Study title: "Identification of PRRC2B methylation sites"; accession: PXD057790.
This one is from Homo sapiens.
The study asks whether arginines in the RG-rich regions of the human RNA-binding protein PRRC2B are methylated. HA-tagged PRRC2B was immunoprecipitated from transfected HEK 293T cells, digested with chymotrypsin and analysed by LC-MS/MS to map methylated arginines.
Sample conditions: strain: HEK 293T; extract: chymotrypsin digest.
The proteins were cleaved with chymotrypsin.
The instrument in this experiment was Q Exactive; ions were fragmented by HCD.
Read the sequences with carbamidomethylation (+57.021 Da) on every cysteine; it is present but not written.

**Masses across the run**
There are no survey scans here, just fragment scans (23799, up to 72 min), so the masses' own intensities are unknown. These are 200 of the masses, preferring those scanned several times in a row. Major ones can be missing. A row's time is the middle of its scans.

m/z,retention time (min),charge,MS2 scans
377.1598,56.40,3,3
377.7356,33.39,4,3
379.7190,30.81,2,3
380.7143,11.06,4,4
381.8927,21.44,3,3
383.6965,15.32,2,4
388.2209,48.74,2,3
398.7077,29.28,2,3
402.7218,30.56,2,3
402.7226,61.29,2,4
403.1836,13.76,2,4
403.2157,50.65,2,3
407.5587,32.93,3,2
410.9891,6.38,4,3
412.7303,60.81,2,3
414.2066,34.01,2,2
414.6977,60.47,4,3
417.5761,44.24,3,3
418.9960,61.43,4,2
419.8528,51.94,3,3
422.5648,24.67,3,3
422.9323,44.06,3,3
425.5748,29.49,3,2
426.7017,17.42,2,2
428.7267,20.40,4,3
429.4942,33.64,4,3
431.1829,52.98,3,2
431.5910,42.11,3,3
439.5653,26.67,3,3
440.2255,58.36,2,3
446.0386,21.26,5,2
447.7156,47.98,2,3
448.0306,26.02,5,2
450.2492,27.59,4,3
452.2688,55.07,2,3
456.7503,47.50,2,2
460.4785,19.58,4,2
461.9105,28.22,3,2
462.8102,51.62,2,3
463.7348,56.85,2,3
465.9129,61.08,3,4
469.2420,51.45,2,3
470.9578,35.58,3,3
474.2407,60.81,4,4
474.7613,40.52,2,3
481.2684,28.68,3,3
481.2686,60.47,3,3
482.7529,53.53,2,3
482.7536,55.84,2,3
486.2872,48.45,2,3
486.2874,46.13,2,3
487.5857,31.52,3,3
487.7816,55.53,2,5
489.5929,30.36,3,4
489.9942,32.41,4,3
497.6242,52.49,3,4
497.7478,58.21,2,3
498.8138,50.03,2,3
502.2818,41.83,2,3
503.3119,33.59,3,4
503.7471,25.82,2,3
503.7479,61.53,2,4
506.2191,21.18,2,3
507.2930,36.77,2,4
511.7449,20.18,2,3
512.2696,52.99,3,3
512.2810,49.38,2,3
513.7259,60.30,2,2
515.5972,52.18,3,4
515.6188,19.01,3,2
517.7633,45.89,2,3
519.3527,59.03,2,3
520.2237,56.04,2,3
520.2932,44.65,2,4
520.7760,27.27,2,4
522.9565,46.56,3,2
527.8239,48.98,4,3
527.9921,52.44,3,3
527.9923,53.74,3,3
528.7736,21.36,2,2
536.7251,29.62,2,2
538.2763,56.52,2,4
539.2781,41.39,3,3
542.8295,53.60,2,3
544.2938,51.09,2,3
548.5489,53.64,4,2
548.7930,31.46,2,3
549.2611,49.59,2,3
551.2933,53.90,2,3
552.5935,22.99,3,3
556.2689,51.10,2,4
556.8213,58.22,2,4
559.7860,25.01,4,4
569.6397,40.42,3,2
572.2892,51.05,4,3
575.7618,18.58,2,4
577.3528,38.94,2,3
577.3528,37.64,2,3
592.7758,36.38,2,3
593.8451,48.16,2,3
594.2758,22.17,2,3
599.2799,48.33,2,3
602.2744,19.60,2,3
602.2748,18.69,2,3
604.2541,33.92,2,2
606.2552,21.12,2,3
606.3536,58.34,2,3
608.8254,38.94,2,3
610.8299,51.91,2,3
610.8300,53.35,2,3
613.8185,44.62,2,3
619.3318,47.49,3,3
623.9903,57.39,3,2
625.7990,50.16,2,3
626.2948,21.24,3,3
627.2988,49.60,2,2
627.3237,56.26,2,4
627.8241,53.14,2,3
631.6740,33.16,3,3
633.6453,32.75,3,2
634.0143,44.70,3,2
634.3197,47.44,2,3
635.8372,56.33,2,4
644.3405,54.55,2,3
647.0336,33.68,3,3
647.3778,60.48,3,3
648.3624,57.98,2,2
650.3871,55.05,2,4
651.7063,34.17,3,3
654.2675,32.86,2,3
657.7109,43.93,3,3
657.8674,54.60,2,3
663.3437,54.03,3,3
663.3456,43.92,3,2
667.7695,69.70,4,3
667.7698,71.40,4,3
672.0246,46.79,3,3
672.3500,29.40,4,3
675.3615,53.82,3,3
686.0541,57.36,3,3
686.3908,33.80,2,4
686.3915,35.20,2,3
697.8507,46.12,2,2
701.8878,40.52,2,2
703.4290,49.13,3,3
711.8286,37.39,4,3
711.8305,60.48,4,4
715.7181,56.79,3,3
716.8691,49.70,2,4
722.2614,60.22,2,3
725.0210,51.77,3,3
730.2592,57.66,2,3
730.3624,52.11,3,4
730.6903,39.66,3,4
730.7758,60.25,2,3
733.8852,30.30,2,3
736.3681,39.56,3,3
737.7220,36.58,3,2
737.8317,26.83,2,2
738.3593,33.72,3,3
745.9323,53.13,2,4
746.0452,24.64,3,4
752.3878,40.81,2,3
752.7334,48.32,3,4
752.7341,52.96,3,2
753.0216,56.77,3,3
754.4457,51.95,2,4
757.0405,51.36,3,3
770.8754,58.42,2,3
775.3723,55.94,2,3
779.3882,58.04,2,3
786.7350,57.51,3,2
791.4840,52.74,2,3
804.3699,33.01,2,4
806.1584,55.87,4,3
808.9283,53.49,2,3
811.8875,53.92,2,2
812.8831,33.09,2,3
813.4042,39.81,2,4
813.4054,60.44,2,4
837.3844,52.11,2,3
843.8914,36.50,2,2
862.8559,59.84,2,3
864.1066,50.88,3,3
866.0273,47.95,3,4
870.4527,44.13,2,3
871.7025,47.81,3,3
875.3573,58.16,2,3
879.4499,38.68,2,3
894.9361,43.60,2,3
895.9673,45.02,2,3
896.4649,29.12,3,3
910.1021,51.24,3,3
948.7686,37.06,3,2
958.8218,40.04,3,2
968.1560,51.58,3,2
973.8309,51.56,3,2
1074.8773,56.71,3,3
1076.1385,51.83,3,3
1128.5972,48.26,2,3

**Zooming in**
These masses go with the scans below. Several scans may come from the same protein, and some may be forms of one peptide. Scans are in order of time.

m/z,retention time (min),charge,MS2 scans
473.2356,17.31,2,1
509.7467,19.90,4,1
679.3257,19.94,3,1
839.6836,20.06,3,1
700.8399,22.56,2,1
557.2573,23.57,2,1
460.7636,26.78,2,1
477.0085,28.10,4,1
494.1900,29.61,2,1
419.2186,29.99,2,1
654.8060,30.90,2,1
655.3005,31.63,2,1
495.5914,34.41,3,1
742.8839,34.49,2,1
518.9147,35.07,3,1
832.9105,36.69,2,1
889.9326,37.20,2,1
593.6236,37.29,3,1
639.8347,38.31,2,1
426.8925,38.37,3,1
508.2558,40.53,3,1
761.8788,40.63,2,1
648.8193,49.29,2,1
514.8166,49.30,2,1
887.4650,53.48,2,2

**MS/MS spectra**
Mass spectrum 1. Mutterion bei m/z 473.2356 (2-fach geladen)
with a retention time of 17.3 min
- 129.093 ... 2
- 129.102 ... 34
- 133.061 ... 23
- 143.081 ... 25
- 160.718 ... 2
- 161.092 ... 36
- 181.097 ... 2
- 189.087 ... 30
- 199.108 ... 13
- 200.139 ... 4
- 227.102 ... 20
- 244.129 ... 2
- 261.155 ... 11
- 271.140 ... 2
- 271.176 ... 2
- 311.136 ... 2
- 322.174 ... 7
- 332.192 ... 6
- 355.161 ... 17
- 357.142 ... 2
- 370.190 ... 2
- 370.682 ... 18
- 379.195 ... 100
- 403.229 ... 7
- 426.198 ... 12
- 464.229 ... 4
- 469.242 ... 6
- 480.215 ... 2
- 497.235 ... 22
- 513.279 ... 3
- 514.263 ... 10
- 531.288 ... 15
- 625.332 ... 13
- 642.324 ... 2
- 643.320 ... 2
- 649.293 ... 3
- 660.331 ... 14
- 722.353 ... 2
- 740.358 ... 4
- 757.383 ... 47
Labelled peaks: 133.061 is y1 +N | 261.155 is y2 +K | 332.192 is y3 +A | 403.229 is y4 +A | 531.288 is y5 +Q | 660.331 is y6 +E | 757.383 is y7 +P | 379.195 is y7^2 | 189.087 is b2 +ST | 244.129 is y2-NH3 | 514.263 is y5-NH3 | 642.324 is y6-H2O | 740.358 is y7-NH3 | 370.190 is y7-H2O^2 | 370.682 is y7-NH3^2 | 161.092 is a2 | 464.229 is precursor-H2O^2 | 143.081 is internal AA | 181.097 is internal TP-H2O | 199.108 is internal TP | 200.139 is internal AK | 227.102 is internal PE | 271.140 is internal QAA | 271.176 is internal AAK | 355.161 is internal PEQ | 426.198 is internal PEQA | 497.235 is internal PEQAA | 625.332 is internal PEQAAK
Candidates: {"STPEQAAKN": "99%"}
Protein: Heterogeneous nuclear ribonucleoprotein L (HNRNPL, P14866)

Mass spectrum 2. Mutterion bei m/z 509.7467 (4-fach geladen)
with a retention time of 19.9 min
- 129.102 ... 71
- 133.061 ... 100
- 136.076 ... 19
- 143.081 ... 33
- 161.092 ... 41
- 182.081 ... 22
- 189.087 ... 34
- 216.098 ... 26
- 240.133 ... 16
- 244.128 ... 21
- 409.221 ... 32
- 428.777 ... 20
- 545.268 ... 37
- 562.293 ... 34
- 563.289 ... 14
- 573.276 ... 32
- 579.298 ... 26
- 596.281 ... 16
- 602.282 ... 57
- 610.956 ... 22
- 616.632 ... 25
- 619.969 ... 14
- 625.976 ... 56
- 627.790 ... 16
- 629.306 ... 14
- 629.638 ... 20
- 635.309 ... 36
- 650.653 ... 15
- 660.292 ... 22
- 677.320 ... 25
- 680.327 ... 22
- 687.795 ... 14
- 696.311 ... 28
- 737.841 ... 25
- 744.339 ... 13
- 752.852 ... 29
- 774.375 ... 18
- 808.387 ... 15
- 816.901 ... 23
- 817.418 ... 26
Labelled peaks: 133.061 is y1 +N | 562.293 is y5 | 677.320 is y6 +D | 696.311 is y13^2 | 752.852 is y14^2 +I | 816.901 is y15^2 +K | 616.632 is y17^3 +SQ | 189.087 is b2 +ST | 579.298 is b11^2 | 680.327 is b13^2 +SD | 737.841 is b14^2 +D | 573.276 is b16^3 +SR | 602.282 is b17^3 +S | 635.309 is b18^3 +V | 545.268 is y5-NH3 | 660.292 is y6-NH3 | 687.795 is y13-NH3^2 | 744.339 is y14-NH3^2 | 808.387 is y15-NH3^2 | 161.092 is a2 | 216.098 is internal SQ
Candidates: {"STSQKISRPGDSDDSRSVN": "99%"}
Protein: Heterogeneous nuclear ribonucleoprotein L (HNRNPL, P14866)

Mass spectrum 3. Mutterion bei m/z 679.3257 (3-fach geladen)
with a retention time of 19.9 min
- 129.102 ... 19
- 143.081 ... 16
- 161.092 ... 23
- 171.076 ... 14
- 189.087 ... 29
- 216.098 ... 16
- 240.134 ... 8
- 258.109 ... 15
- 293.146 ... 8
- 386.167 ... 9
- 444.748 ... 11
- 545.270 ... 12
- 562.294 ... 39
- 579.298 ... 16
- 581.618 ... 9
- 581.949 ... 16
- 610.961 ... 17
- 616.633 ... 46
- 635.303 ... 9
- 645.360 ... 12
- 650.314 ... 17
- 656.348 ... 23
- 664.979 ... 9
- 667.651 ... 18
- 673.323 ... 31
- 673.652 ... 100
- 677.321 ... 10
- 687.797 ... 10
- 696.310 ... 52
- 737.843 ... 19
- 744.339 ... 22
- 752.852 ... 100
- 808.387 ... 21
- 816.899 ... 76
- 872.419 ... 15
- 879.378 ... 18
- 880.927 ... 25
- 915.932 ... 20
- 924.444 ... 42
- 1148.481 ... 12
The same neutral mass as scan 2, in a different charge state and at about the same time. Shared peaks include that scan's b11^2, b14^2, y5, y6, y13^2, y14^2, y15^2 and y17^3.
Labelled peaks: 562.294 is y5 | 677.321 is y6 +D | 879.378 is y8 +SD | 1148.481 is y11 +PGD | 696.310 is y13^2 +SR | 752.852 is y14^2 +I | 816.899 is y15^2 +K | 880.927 is y16^2 +Q | 924.444 is y17^2 +S | 616.633 is y17^3 | 650.314 is y18^3 +T | 189.087 is b2 +ST | 645.360 is b6 | 444.748 is b8^2 +SR | 579.298 is b11^2 +PGD | 737.843 is b14^2 +SDD | 545.270 is y5-NH3 | 687.797 is y13-NH3^2 | 744.339 is y14-NH3^2 | 808.387 is y15-NH3^2 | 872.419 is y16-NH3^2 | 915.932 is y17-NH3^2 | 171.076 is b2-H2O | 258.109 is b3-H2O | 386.167 is b4-H2O | 161.092 is a2 | 673.323 is precursor-H2O^3 | 673.652 is precursor-NH3^3 | 216.098 is internal SQ
Candidates: {"STSQKISRPGDSDDSRSVN": "99%"}
Protein: Heterogeneous nuclear ribonucleoprotein L (HNRNPL, P14866)

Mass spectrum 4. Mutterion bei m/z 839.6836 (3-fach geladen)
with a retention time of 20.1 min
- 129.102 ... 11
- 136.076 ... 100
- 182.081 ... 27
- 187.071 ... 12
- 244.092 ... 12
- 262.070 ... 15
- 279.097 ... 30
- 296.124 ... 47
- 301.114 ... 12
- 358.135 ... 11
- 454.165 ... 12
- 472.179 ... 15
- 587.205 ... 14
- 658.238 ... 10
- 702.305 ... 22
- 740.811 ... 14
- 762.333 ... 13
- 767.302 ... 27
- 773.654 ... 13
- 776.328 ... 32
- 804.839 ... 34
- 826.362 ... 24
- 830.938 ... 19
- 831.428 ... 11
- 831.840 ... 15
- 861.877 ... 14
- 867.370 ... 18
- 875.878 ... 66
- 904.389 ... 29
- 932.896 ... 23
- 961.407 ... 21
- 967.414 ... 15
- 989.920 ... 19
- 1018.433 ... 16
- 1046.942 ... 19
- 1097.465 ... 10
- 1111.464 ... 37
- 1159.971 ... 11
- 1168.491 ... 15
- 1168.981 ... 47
Labelled peaks: 182.081 is y1 +Y | 296.124 is y2 +N | 767.302 is y9 | 702.305 is b7 | 967.414 is b9 +QH | 740.811 is b18^2 | 776.328 is b19^2 +A | 804.839 is b20^2 +G | 875.878 is b22^2 +AA | 904.389 is b23^2 +G | 932.896 is b24^2 +G | 961.407 is b25^2 +G | 989.920 is b26^2 +G | 1018.433 is b27^2 +G | 1046.942 is b28^2 +G | 1111.464 is b29^2 +E | 1168.491 is b30^2 +N | 279.097 is y2-NH3 | 831.840 is b21-NH3^2 | 867.370 is b22-NH3^2 | 1159.971 is b30-NH3^2 | 187.071 is internal GE | 244.092 is internal DQ | 301.114 is internal DNA | 358.135 is internal DNAG | 136.076 is imm Y
Candidates: {"KTDNAGDQHGGGGGGGGGAGAAGGGGGGENY": "90%"}
Protein: Heterogeneous nuclear ribonucleoprotein L (HNRNPL, P14866)

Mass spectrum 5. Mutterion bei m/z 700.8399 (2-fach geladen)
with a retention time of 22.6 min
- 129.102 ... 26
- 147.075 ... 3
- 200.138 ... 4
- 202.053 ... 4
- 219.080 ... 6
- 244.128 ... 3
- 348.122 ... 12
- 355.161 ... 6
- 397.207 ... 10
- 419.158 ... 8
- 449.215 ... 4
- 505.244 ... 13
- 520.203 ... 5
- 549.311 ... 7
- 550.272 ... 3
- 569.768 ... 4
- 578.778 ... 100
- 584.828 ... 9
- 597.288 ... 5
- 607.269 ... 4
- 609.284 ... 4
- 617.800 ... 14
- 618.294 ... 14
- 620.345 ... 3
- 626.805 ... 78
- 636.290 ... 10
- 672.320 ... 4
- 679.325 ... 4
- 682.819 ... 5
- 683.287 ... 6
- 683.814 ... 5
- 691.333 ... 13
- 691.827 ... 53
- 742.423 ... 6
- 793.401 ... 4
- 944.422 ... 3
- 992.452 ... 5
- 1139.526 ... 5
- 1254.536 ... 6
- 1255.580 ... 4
Labelled peaks: 550.272 is y4 | 793.401 is y6 +SR | 397.207 is y6^2 | 505.244 is y8^2 +SE | 578.778 is y9^2 +F | 636.290 is y10^2 +D | 244.128 is b2 +KD | 607.269 is b5 +FSE | 617.800 is b10^2 | 992.452 is y8-NH3 | 1139.526 is y9-NH3 | 569.768 is y9-H2O^2 | 1254.536 is y10-NH3 | 609.284 is b10-NH3^2 | 691.333 is precursor-H2O^2 | 691.827 is precursor-NH3^2
Candidates: {"KDFSESRNNRF isolated at M+1": "99%"}
Protein: Heterogeneous nuclear ribonucleoprotein L (HNRNPL, P14866)

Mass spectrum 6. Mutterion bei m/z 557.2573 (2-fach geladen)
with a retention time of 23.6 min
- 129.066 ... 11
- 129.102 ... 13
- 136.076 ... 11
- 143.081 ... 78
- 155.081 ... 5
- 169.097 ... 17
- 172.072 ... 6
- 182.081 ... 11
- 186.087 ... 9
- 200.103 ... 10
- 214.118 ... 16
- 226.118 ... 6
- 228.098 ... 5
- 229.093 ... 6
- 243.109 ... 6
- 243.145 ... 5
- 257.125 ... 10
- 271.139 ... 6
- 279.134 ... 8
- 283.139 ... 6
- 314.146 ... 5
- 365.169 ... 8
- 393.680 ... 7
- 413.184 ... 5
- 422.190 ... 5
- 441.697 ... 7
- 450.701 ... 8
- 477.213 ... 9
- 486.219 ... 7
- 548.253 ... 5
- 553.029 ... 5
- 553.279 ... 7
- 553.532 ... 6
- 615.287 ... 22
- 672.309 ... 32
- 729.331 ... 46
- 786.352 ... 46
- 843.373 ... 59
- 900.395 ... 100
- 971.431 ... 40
Labelled peaks: 182.081 is y1 +Y | 615.287 is y5 | 672.309 is y6 +G | 729.331 is y7 +G | 365.169 is y7^2 | 786.352 is y8 +G | 393.680 is y8^2 | 843.373 is y9 +G | 422.190 is y9^2 | 900.395 is y10 +G | 450.701 is y10^2 | 971.431 is y11 +A | 486.219 is y11^2 | 143.081 is b2 +AA | 214.118 is b3 +A | 271.139 is b4 +G | 243.145 is a4 | 548.253 is precursor-H2O^2 | 129.066 is internal AG | 172.072 is internal GGG | 186.087 is internal AGG | 200.103 is internal AAG | 229.093 is internal GGGG | 243.109 is internal AGGG | 257.125 is internal AAGG | 136.076 is imm Y
Candidates: {"AAAGGGGGGGRYY": "99%"}
Protein: Heterogeneous nuclear ribonucleoprotein L (HNRNPL, P14866)

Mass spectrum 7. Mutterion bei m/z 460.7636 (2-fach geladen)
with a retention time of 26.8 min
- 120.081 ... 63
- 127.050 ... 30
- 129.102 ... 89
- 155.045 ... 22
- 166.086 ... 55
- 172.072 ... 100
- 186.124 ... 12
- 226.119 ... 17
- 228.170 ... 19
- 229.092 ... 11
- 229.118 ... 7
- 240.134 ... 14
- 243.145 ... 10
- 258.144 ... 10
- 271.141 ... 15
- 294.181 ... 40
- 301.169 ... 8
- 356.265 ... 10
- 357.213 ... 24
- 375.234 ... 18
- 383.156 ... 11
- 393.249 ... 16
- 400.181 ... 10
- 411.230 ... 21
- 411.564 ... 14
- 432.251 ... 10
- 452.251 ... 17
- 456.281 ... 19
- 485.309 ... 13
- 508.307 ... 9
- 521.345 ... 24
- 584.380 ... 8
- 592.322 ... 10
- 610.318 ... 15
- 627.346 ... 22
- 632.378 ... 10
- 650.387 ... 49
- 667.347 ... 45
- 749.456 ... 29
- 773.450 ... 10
Labelled peaks: 166.086 is y1 +F | 294.181 is y2 +K | 393.249 is y3 +V | 521.345 is y4 +K | 650.387 is y5 +E | 749.456 is y6 +V | 375.234 is y6^2 | 432.251 is y7^2 +N | 172.072 is b2 +GN | 271.141 is b3 +V | 400.181 is b4 +E | 627.346 is b6 +KV | 632.378 is y5-H2O | 155.045 is b2-NH3 | 383.156 is b4-NH3 | 610.318 is b6-NH3 | 243.145 is a3 | 452.251 is precursor-NH3^2 | 228.170 is internal KV | 229.118 is internal VE | 240.134 is internal EK-H2O | 258.144 is internal EK | 356.265 is internal KVK | 357.213 is internal VEK | 456.281 is internal VEKV | 485.309 is internal EKVK | 120.081 is imm F
Candidates: {"GNVEKVKF": "99%"}
Protein: Heterogeneous nuclear ribonucleoprotein L (HNRNPL, P14866)

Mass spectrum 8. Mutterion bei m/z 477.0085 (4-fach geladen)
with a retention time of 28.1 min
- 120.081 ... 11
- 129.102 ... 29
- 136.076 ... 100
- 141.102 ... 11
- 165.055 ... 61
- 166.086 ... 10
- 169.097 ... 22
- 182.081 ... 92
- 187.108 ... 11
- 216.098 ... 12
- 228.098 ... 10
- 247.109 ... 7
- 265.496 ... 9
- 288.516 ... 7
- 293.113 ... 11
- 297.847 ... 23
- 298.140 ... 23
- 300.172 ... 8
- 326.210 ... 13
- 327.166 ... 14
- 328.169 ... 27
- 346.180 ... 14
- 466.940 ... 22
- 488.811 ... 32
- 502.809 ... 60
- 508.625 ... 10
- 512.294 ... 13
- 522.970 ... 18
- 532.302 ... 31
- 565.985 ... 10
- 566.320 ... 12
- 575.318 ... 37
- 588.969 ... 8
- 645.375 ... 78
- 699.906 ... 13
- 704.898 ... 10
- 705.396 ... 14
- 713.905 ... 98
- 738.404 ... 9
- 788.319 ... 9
Labelled peaks: 182.081 is y1 +Y | 788.319 is y7 | 265.496 is b6^3 | 297.847 is b7^3 +P | 502.809 is b8^2 +L | 645.375 is b11^2 +LGD | 713.905 is b12^2 +H | 508.625 is b13^3 +P | 532.302 is b14^3 +A | 575.318 is b15^3 +E | 293.113 is y2-H2O | 704.898 is b12-H2O^2 | 705.396 is b12-NH3^2 | 141.102 is internal PA-CO | 169.097 is internal PA | 298.140 is internal PAE | 136.076 is imm Y
Candidates: {"KRQRQPPLLGDHPAEY": "99%"}
Protein: Heterogeneous nuclear ribonucleoprotein L (HNRNPL, P14866)

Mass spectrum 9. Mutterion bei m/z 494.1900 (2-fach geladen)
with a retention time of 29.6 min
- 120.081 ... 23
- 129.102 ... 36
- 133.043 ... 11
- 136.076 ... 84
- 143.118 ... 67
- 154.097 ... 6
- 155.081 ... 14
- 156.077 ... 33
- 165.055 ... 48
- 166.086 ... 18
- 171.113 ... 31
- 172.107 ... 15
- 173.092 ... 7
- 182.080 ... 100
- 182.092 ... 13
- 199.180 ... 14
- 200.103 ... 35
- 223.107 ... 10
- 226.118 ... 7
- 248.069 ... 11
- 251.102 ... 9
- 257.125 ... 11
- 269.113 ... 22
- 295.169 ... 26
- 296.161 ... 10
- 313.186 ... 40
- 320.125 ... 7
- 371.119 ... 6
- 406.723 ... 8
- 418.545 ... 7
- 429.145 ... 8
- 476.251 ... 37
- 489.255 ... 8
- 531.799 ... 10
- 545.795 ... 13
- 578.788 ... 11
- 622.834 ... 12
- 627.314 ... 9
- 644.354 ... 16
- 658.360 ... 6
Labelled peaks: 182.080 is y1 +Y | 269.113 is y2 +S | 429.145 is y3 +C | 171.113 is b2 +GL | 251.102 is y2-H2O | 143.118 is a2 | 133.043 is imm C(cam) | 136.076 is imm Y
Candidates: {"GLEDGSCSY": "75%"}
Protein: Heterogeneous nuclear ribonucleoprotein L (HNRNPL, P14866), if the peptide is right

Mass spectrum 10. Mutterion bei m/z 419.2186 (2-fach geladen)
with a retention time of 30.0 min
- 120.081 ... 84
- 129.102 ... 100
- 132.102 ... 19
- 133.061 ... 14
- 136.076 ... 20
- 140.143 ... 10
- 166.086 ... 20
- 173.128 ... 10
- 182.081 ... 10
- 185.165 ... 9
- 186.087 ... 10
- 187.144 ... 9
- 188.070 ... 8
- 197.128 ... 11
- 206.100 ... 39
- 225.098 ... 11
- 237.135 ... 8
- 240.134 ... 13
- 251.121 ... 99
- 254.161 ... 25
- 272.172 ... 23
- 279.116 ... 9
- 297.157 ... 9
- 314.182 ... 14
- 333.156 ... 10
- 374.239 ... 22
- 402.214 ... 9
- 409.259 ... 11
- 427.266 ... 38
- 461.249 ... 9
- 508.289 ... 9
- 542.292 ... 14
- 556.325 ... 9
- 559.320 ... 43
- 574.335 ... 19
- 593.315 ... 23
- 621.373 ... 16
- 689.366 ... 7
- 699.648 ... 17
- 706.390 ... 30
Labelled peaks: 133.061 is y1 +N | 374.239 is y3 +KL | 559.320 is y5 +GQ | 706.390 is y6 +F | 279.116 is b2 +MF | 542.292 is y5-NH3 | 689.366 is y6-NH3 | 251.121 is a2 | 314.182 is internal GQK | 333.156 is internal FGQ | 427.266 is internal GQKL | 461.249 is internal FGQK | 120.081 is imm F
Candidates: {"MFGQKLN": "98%"}
Protein: Heterogeneous nuclear ribonucleoprotein L (HNRNPL, P14866)

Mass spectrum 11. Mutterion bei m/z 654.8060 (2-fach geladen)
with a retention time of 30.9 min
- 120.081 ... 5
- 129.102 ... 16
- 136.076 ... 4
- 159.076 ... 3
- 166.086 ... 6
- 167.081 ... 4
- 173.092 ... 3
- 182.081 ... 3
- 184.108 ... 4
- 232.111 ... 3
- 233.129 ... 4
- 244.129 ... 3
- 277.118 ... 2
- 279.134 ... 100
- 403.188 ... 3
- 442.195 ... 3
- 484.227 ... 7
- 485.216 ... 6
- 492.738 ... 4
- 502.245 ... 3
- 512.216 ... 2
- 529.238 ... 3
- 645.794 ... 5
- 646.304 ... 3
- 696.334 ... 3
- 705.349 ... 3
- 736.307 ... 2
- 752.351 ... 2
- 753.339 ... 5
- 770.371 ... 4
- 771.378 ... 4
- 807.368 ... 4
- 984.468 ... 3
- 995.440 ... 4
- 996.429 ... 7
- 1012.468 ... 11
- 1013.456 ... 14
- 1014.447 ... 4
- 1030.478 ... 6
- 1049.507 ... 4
Labelled peaks: 182.081 is y1 +Y | 279.134 is y2 +P | 442.195 is y3 +Y | 807.368 is y7 | 1049.507 is y9 +KN | 502.245 is b4 | 1030.478 is b9 | 485.216 is b4-NH3 | 752.351 is b7-H2O | 753.339 is b7-NH3 | 1012.468 is b9-H2O | 1013.456 is b9-NH3 | 232.111 is a2 | 529.238 is internal PNGPY | 136.076 is imm Y
Candidates: {"QMKNPNGPYPY": "99%"}
Protein: Heterogeneous nuclear ribonucleoprotein L (HNRNPL, P14866)

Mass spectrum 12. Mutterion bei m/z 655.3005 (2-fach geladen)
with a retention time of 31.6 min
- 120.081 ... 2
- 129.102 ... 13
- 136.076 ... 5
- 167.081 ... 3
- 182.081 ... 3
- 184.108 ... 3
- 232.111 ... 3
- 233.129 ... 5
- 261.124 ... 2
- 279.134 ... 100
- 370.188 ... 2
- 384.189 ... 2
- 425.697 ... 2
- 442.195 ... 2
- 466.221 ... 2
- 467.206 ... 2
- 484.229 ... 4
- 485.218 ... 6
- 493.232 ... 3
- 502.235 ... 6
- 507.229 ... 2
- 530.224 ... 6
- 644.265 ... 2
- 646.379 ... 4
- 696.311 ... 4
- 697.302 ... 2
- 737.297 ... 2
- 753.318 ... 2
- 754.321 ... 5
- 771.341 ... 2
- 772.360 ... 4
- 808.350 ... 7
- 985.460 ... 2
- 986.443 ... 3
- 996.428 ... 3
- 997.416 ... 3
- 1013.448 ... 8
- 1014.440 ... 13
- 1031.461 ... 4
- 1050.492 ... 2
Relative to scan 11, this peptide measures about 0.99 Da heavier. Shared peaks include scan 11's y1, y2 and y3. Shifted by that mass: that scan's b9 to 1031.461, y7 to 808.350, y9 to 1050.492.
Labelled peaks: 182.081 is y1 +Y | 279.134 is y2 +P | 442.195 is y3 +Y | 808.350 is y7 | 1050.492 is y9 +KN | 771.341 is b7 | 1031.461 is b9 +PY | 261.124 is y2-H2O | 370.188 is b3-H2O | 484.229 is b4-H2O | 485.218 is b4-NH3 | 696.311 is b6-H2O | 697.302 is b6-NH3 | 754.321 is b7-NH3 | 425.697 is b8-H2O^2 | 1013.448 is b9-H2O | 1014.440 is b9-NH3 | 507.229 is b9-H2O^2 | 232.111 is a2 | 530.224 is internal PN(deam)GPY | 136.076 is imm Y
Candidates: {"QMKNPN(deam)GPYPY": "95%"}
Protein: Heterogeneous nuclear ribonucleoprotein L (HNRNPL, P14866)

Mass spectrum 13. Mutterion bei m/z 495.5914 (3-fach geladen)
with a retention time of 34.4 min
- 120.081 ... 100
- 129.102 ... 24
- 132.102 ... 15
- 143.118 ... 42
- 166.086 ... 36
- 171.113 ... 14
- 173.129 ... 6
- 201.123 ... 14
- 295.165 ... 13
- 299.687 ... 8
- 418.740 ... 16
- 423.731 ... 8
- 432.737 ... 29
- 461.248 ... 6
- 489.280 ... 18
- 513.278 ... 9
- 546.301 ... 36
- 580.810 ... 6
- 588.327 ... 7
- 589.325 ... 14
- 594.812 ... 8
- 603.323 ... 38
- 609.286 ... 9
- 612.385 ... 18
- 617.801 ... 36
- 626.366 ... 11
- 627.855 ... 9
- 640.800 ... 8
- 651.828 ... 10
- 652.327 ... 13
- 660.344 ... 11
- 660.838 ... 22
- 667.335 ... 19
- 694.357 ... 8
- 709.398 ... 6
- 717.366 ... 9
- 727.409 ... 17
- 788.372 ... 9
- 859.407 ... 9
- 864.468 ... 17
Labelled peaks: 166.086 is y1 +F | 859.407 is y7 | 171.113 is b2 +AV | 513.278 is b5 +DRA | 626.366 is b6 +I | 727.409 is b7 +T | 864.468 is b8 +H | 432.737 is b8^2 | 489.280 is b9^2 +L | 546.301 is b10^2 +N | 603.323 is b11^2 +N | 660.344 is b12^2 +N | 709.398 is b7-H2O | 423.731 is b8-H2O^2 | 594.812 is b11-NH3^2 | 651.828 is b12-NH3^2 | 143.118 is a2 | 120.081 is imm F | 652.327 is b12-NH3^2 iso1
Candidates: {"AVDRAITHLNNNF": "99%"}
Protein: Heterogeneous nuclear ribonucleoprotein L (HNRNPL, P14866)

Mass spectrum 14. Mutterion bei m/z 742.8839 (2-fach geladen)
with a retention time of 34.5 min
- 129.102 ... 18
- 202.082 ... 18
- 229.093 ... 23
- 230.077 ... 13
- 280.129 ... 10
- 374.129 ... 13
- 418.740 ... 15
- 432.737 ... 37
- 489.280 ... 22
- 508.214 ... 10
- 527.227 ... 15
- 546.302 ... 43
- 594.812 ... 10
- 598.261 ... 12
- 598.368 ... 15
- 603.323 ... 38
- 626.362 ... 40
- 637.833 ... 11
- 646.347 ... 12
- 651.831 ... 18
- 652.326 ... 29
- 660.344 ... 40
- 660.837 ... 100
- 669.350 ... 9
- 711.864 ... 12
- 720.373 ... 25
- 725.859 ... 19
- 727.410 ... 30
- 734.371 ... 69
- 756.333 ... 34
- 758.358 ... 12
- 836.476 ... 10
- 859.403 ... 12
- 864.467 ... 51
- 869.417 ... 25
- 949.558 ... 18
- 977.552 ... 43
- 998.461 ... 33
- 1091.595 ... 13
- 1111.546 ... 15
Same neutral mass as scan 13, at another charge and at about the same time. Recurring here: scan 13's b7, b8, b8^2, b9^2, b10^2, b11^2, b12^2 and y7.
Labelled peaks: 280.129 is y2 +NF | 508.214 is y4 +NN | 758.358 is y6 +HL | 859.403 is y7 +T | 626.362 is b6 | 727.410 is b7 +T | 864.467 is b8 +H | 432.737 is b8^2 | 977.552 is b9 +L | 489.280 is b9^2 | 1091.595 is b10 +N | 546.302 is b10^2 | 603.323 is b11^2 +N | 660.344 is b12^2 +N | 594.812 is b11-NH3^2 | 651.831 is b12-NH3^2 | 598.368 is a6 | 836.476 is a8 | 949.558 is a9 | 734.371 is precursor-NH3^2 | 229.093 is internal NN
Candidates: {"AVDRAITHLNNNF": "99%"}
Protein: Heterogeneous nuclear ribonucleoprotein L (HNRNPL, P14866)

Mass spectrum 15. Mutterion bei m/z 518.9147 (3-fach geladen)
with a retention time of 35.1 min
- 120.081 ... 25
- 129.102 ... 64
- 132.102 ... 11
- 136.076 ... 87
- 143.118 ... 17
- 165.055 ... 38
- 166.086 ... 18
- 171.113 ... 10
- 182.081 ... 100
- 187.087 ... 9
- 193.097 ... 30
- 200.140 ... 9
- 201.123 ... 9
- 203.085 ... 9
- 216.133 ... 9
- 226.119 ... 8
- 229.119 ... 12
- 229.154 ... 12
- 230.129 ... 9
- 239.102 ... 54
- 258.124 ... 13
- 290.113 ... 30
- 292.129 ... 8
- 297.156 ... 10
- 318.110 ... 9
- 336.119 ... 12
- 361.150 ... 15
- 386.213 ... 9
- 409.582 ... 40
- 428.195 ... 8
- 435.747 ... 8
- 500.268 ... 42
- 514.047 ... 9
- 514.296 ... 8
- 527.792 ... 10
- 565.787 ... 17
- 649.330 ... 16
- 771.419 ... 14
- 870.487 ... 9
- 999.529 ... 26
Labelled peaks: 182.081 is y1 +Y | 239.102 is y2 +G | 216.133 is b2 +KS | 771.419 is b8 | 386.213 is b8^2 | 870.487 is b9 +V | 435.747 is b9^2 | 999.529 is b10 +E | 500.268 is b10^2 | 565.787 is b11^2 +M | 336.119 is y3-H2O | 201.123 is internal VE-CO | 203.085 is internal AM | 226.119 is internal PGA | 229.119 is internal VE | 297.156 is internal PGAA | 318.110 is internal MAD | 428.195 is internal PGAAM | 136.076 is imm Y
Candidates: {"KSKPGAAMVEMADGY": "99%"}
Protein: Heterogeneous nuclear ribonucleoprotein L (HNRNPL, P14866)

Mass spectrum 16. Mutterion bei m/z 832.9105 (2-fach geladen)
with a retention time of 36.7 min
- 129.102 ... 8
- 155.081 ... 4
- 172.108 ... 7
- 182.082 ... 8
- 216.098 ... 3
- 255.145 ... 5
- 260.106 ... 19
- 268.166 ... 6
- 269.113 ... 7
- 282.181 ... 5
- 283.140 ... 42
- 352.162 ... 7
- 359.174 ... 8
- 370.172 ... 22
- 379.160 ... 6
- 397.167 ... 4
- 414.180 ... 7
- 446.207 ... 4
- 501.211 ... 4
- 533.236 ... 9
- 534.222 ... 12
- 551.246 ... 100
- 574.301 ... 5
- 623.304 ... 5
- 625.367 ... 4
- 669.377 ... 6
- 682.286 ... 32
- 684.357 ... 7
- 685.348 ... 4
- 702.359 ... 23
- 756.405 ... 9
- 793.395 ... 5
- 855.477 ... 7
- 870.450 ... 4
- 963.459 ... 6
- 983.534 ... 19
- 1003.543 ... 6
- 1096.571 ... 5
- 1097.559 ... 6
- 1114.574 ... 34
Labelled peaks: 182.082 is y1 +Y | 269.113 is y2 +S | 397.167 is y3 +Q | 551.246 is y5 +PG | 682.286 is y6 +M | 963.459 is y9 +PAI | 260.106 is b2 +VC | 359.174 is b3 +V | 446.207 is b4 +S | 574.301 is b5 +K | 702.359 is b6 +Q | 870.450 is b8 +PA | 983.534 is b9 +I | 1114.574 is b10 +M | 379.160 is y3-H2O | 533.236 is y5-H2O | 534.222 is y5-NH3 | 1096.571 is b10-H2O | 155.081 is internal PG | 216.098 is internal QS | 282.181 is internal PAI | 283.140 is internal PGQ | 370.172 is internal PGQS | 414.180 is internal MPGQ
Candidates: {"VCVSKQPAIMPGQSY": "99%"}
Protein: Heterogeneous nuclear ribonucleoprotein L (HNRNPL, P14866)

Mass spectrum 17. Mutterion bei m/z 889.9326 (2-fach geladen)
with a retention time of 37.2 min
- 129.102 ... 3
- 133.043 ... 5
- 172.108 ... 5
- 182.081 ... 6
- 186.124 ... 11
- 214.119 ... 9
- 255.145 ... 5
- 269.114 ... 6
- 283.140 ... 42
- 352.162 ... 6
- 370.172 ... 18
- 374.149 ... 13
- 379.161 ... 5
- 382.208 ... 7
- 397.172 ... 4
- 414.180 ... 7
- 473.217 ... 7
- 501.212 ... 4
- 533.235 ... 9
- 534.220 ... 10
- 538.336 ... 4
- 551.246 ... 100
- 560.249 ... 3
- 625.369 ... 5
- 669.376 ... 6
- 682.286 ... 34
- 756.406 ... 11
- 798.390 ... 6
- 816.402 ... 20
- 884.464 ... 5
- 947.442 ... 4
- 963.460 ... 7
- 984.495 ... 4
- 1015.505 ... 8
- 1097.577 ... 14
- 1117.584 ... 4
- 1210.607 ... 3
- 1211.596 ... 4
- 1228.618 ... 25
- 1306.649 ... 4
Compared with scan 16, this peptide measures about 114.04 Da heavier. The peaks in common include scan 16's y1, y2, y3, y5, y6 and y9. Moved by the same mass: that scan's b2 to 374.149 (b3 here), b3 to 473.217 (b4 here), b4 to 560.249 (b5 here), b6 to 816.402 (b7 here), b8 to 984.495 (b9 here).
Labelled peaks: 182.081 is y1 +Y | 269.114 is y2 +S | 397.172 is y3 +Q | 551.246 is y5 +PG | 682.286 is y6 +M | 963.460 is y9 +PAI | 1306.649 is y12 +SKQ | 214.119 is b2 +NV | 374.149 is b3 +C | 473.217 is b4 +V | 560.249 is b5 +S | 816.402 is b7 +KQ | 984.495 is b9 +PA | 1097.577 is b10 +I | 1228.618 is b11 +M | 379.161 is y3-H2O | 533.235 is y5-H2O | 534.220 is y5-NH3 | 798.390 is b7-H2O | 1210.607 is b11-H2O | 1211.596 is b11-NH3 | 186.124 is a2 | 283.140 is internal PGQ | 370.172 is internal PGQS | 414.180 is internal MPGQ | 133.043 is imm C(cam)
Candidates: {"NVCVSKQPAIMPGQSY": "99%"}
Protein: Heterogeneous nuclear ribonucleoprotein L (HNRNPL, P14866)

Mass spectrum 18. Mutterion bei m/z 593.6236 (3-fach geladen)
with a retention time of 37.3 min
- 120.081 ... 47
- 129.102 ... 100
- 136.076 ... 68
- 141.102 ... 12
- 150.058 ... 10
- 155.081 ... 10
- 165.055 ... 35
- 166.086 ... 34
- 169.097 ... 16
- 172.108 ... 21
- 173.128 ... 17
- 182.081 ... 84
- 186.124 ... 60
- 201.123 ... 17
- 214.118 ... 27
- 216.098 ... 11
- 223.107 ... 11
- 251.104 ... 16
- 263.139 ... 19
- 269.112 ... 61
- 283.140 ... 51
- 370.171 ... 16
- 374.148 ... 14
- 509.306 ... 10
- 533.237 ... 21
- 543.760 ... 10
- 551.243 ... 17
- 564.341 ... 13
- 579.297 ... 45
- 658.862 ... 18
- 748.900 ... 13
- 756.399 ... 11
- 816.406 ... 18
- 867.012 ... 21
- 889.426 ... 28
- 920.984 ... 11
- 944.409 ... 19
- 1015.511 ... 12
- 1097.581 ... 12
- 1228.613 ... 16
The same neutral mass as scan 17, at another charge and at about the same time. The peaks in common include that scan's b2, b3, b7, b10, b11, y1, y2 and y5.
Labelled peaks: 182.081 is y1 +Y | 269.112 is y2 +S | 551.243 is y5 +PGQ | 214.118 is b2 +NV | 374.148 is b3 +C | 816.406 is b7 | 1097.581 is b10 +PAI | 1228.613 is b11 +M | 251.104 is y2-H2O | 533.237 is y5-H2O | 186.124 is a2 | 283.140 is internal PGQ | 370.171 is internal PGQS | 136.076 is imm Y
Candidates: {"NVCVSKQPAIMPGQSY": "90%"}
Protein: Heterogeneous nuclear ribonucleoprotein L (HNRNPL, P14866)

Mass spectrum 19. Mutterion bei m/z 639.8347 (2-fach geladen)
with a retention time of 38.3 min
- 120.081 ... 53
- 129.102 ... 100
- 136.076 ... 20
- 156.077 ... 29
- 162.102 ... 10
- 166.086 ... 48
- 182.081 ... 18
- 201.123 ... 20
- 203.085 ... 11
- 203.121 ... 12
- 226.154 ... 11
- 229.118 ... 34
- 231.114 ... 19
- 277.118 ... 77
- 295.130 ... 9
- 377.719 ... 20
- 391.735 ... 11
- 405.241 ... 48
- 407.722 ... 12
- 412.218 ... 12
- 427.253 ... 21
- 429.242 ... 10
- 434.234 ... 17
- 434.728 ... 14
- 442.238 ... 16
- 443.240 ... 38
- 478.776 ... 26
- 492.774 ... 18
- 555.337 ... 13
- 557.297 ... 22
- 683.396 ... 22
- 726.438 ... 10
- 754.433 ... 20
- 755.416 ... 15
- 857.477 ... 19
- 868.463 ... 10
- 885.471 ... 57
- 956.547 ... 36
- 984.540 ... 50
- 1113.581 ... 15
Labelled peaks: 166.086 is y1 +F | 295.130 is y2 +E | 555.337 is b5 | 683.396 is b6 +Q | 754.433 is b7 +A | 377.719 is b7^2 | 885.471 is b8 +M | 443.240 is b8^2 | 984.540 is b9 +V | 492.774 is b9^2 | 1113.581 is b10 +E | 557.297 is b10^2 | 277.118 is y2-H2O | 434.234 is b8-H2O^2 | 434.728 is b8-NH3^2 | 726.438 is a7 | 857.477 is a8 | 956.547 is a9 | 201.123 is internal VE-CO | 203.085 is internal AM | 229.118 is internal VE | 120.081 is imm F
Candidates: {"RKNGVQAMVEF": "99%"}
Protein: Heterogeneous nuclear ribonucleoprotein L (HNRNPL, P14866)

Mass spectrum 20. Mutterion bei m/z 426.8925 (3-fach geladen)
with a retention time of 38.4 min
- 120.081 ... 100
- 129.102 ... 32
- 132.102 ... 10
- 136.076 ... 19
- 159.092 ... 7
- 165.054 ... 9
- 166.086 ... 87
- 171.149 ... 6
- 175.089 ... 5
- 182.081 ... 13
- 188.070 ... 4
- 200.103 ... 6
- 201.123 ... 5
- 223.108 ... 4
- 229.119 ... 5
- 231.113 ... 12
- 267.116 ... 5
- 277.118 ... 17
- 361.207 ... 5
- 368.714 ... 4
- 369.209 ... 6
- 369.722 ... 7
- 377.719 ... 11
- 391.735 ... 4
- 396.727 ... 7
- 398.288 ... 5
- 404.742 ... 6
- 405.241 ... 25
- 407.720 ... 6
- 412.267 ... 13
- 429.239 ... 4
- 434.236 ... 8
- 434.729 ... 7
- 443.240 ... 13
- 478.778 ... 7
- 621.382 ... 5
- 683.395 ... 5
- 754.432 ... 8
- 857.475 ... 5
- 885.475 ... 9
The same neutral mass as scan 19, at another charge and at about the same time. Shared peaks include that scan's b6, b7, b7^2, b8, b8^2 and y1.
Labelled peaks: 166.086 is y1 +F | 683.395 is b6 | 754.432 is b7 +A | 377.719 is b7^2 | 885.475 is b8 +M | 443.240 is b8^2 | 277.118 is y2-H2O | 368.714 is b7-H2O^2 | 369.209 is b7-NH3^2 | 434.236 is b8-H2O^2 | 434.729 is b8-NH3^2 | 857.475 is a8 | 200.103 is internal QA | 201.123 is internal VE-CO | 229.119 is internal VE | 120.081 is imm F
Candidates: {"RKNGVQAMVEF": "90%"}
Protein: Heterogeneous nuclear ribonucleoprotein L (HNRNPL, P14866)

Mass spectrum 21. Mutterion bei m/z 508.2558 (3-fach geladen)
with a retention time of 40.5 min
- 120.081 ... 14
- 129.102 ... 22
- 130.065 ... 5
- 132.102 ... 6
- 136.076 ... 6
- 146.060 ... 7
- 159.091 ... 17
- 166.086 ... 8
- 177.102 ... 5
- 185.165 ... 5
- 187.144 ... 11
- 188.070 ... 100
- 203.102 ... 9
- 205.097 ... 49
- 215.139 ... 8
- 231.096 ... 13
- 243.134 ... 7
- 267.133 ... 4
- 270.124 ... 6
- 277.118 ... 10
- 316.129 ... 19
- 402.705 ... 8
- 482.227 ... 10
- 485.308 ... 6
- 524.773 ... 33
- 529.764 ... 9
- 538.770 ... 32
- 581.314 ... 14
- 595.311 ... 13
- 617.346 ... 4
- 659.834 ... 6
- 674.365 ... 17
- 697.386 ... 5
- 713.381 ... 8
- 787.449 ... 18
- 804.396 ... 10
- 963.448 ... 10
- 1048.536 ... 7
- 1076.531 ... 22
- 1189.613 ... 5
Labelled peaks: 205.097 is y1 +W | 963.448 is b10 | 482.227 is b10^2 | 1076.531 is b11 +L | 538.770 is b11^2 | 1189.613 is b12 +L | 595.311 is b12^2 | 659.834 is b13^2 +E | 316.129 is y2-H2O | 529.764 is b11-H2O^2 | 1048.536 is a11 | 159.091 is imm W
Candidates: {"SGKSERSSSGLLEW": "90%"}
Protein: Heterogeneous nuclear ribonucleoprotein L (HNRNPL, P14866)

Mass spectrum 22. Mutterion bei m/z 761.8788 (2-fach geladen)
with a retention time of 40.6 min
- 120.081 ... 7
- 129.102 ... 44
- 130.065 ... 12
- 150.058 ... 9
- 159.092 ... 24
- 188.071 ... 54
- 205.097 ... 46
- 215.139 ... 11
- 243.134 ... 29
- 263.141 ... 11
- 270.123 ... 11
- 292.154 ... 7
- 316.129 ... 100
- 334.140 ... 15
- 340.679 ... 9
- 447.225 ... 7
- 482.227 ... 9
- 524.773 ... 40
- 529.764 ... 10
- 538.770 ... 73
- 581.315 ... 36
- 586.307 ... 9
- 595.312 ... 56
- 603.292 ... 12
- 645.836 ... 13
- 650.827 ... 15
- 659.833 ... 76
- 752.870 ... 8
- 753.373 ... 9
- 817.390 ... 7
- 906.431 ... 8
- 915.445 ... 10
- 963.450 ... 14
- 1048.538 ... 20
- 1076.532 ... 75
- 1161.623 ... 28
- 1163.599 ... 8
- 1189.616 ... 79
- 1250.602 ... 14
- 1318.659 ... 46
Same neutral mass as scan 21, at another charge and at about the same time. The peaks in common include that scan's b10, b10^2, b11, b11^2, b12, b12^2, b13^2 and y1.
Labelled peaks: 205.097 is y1 +W | 334.140 is y2 +E | 447.225 is y3 +L | 1250.602 is y11 | 906.431 is b9 | 963.450 is b10 +G | 482.227 is b10^2 | 1076.532 is b11 +L | 538.770 is b11^2 | 1189.616 is b12 +L | 595.312 is b12^2 | 1318.659 is b13 +E | 659.833 is b13^2 | 316.129 is y2-H2O | 529.764 is b11-H2O^2 | 586.307 is b12-H2O^2 | 650.827 is b13-H2O^2 | 1048.538 is a11 | 1161.623 is a12 | 752.870 is precursor-H2O^2 | 215.139 is internal LE-CO | 243.134 is internal LE | 159.092 is imm W | 753.373 is precursor-H2O^2 iso1
Candidates: {"SGKSERSSSGLLEW": "90%"}
Protein: Heterogeneous nuclear ribonucleoprotein L (HNRNPL, P14866)

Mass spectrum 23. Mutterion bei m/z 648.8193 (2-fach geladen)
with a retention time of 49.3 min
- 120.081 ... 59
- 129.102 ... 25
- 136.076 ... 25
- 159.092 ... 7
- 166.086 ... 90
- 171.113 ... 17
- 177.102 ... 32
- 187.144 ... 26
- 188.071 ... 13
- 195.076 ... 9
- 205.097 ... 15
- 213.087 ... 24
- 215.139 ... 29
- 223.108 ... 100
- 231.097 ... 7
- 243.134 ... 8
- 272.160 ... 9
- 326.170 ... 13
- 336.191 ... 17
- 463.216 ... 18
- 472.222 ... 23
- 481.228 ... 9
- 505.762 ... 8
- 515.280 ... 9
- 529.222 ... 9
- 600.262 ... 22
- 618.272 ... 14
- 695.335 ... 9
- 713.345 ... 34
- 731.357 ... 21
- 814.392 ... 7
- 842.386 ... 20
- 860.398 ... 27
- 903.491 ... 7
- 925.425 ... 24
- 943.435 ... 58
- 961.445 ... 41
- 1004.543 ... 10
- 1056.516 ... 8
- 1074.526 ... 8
Labelled peaks: 166.086 is y1 +F | 223.108 is y2 +G | 336.191 is y3 +L | 618.272 is b6 | 731.357 is b7 +L | 860.398 is b8 +E | 961.445 is b9 +T | 481.228 is b9^2 | 1074.526 is b10 +L | 205.097 is y2-H2O | 529.222 is b5-H2O | 600.262 is b6-H2O | 713.345 is b7-H2O | 842.386 is b8-H2O | 943.435 is b9-H2O | 472.222 is b9-H2O^2 | 1056.516 is b10-H2O | 171.113 is internal LG | 187.144 is internal TL-CO | 213.087 is internal ET-H2O | 215.139 is internal TL | 231.097 is internal ET | 243.134 is internal LE | 272.160 is internal TLG | 120.081 is imm F
Candidates: {"ESKSDALETLGF": "99%"}
Protein: Heterogeneous nuclear ribonucleoprotein L (HNRNPL, P14866)

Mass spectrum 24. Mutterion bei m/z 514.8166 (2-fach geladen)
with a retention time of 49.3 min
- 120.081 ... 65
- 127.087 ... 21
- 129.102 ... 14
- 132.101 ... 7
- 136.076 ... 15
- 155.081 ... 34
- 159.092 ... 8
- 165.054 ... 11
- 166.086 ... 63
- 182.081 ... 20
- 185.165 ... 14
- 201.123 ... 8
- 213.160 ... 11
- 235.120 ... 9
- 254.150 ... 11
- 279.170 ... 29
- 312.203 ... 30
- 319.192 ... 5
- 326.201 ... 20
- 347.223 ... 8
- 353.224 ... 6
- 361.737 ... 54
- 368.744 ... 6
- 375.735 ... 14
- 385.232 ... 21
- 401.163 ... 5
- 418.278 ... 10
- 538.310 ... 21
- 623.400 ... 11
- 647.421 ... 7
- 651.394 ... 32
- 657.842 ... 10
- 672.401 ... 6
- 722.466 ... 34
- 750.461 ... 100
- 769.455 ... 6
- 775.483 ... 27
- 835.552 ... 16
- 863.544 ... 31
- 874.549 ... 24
Labelled peaks: 166.086 is y1 +F | 279.170 is y2 +I | 647.421 is y5 +RIV | 775.483 is y6 +Q | 874.549 is y7 +V | 155.081 is b2 +GP | 254.150 is b3 +V | 538.310 is b5 +QR | 651.394 is b6 +I | 326.201 is b6^2 | 750.461 is b7 +V | 375.735 is b7^2 | 863.544 is b8 +I | 127.087 is a2 | 623.400 is a6 | 722.466 is a7 | 835.552 is a8 | 185.165 is internal IV-CO | 213.160 is internal IV | 120.081 is imm F
Candidates: {"GPVQRIVIF": "99%"}
Protein: Heterogeneous nuclear ribonucleoprotein L (HNRNPL, P14866)

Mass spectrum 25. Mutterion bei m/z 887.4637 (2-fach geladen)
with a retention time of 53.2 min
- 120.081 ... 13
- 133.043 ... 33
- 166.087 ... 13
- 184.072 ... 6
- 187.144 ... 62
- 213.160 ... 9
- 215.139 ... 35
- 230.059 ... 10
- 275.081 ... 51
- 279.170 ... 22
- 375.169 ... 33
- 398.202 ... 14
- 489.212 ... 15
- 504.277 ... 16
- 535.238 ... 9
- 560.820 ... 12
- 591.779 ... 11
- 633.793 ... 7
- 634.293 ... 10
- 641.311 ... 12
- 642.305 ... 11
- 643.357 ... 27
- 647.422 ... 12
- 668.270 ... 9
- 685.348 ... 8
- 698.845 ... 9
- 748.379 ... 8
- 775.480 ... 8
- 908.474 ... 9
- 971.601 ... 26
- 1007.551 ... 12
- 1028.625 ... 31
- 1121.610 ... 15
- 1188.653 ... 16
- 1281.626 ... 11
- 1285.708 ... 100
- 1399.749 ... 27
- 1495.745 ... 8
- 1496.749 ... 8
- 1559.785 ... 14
Compared with scan 24, the neutral mass is about 745.29 Da heavier. The peaks in common include scan 24's y1, y2, y5 and y6. Moved by the same mass, divided by the ion's charge: scan 24's b6^2 to 698.845 (b12^2 here), b7 to 1495.745 (b13 here), b7^2 to 748.379 (b13^2 here).
Labelled peaks: 166.087 is y1 +F | 279.170 is y2 +I | 647.422 is y5 +RIV | 775.480 is y6 +Q | 971.601 is y8 +PV | 1028.625 is y9 +G | 1188.653 is y10 +C | 1285.708 is y11 +P | 643.357 is y11^2 | 1399.749 is y12 +N | 1559.785 is y13 +C | 215.139 is b2 +TI | 375.169 is b3 +C | 489.212 is b4 +N | 642.305 is b11^2 | 698.845 is b12^2 +I | 1495.745 is b13 +V | 748.379 is b13^2 | 633.793 is b11-NH3^2 | 187.144 is a2 | 213.160 is internal IV | 275.081 is internal CN | 120.081 is imm F | 133.043 is imm C(cam) | 634.293 is b11-NH3^2 iso1 | 1496.749 is b13 iso1
Candidates: {"TICNPCGPVQRIVIF": "99%"}
Protein: Heterogeneous nuclear ribonucleoprotein L (HNRNPL, P14866)

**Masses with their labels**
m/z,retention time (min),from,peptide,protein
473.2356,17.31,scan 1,STPEQAAKN,HNRNPL
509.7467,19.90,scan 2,STSQKISRPGDSDDSRSVN,HNRNPL
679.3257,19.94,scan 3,STSQKISRPGDSDDSRSVN,HNRNPL
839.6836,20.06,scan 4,KTDNAGDQHGGGGGGGGGAGAAGGGGGGENY,HNRNPL
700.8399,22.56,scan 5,KDFSESRNNRF isolated at M+1,HNRNPL
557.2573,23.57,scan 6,AAAGGGGGGGRYY,HNRNPL
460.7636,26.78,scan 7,GNVEKVKF,HNRNPL
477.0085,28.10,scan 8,KRQRQPPLLGDHPAEY,HNRNPL
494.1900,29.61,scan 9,GLEDGSCSY (uncertain),"HNRNPL, if the peptide is right"
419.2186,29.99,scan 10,MFGQKLN,HNRNPL
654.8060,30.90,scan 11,QMKNPNGPYPY,HNRNPL
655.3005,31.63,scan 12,QMKNPN(deam)GPYPY,HNRNPL
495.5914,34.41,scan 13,AVDRAITHLNNNF,HNRNPL
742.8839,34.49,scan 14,AVDRAITHLNNNF,HNRNPL
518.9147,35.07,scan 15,KSKPGAAMVEMADGY,HNRNPL
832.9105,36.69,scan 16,VCVSKQPAIMPGQSY,HNRNPL
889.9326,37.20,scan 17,NVCVSKQPAIMPGQSY,HNRNPL
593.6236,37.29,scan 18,NVCVSKQPAIMPGQSY,HNRNPL
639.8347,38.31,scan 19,RKNGVQAMVEF,HNRNPL
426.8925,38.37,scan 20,RKNGVQAMVEF,HNRNPL
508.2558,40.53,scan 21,SGKSERSSSGLLEW,HNRNPL
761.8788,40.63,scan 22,SGKSERSSSGLLEW,HNRNPL
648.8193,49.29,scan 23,ESKSDALETLGF,HNRNPL
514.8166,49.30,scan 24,GPVQRIVIF,HNRNPL
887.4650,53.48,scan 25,TICNPCGPVQRIVIF,HNRNPL

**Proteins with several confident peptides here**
- Scans 1, 2, 3, 4, 5, 6, 7, 8, 10, 11, 12, 13, 14, 15, 16, 17, 18, 19, 20, 21, 22, 23, 24 and 25: 18 peptides of Heterogeneous nuclear ribonucleoprotein L (HNRNPL, P14866). These scans cover residues 36-48, 62-92, 174-192, 213-238, 302-317, 407-414, 416-465, 475-494, 536-561 and 566-576 of its 589 residues. Scan 9 may belong here too.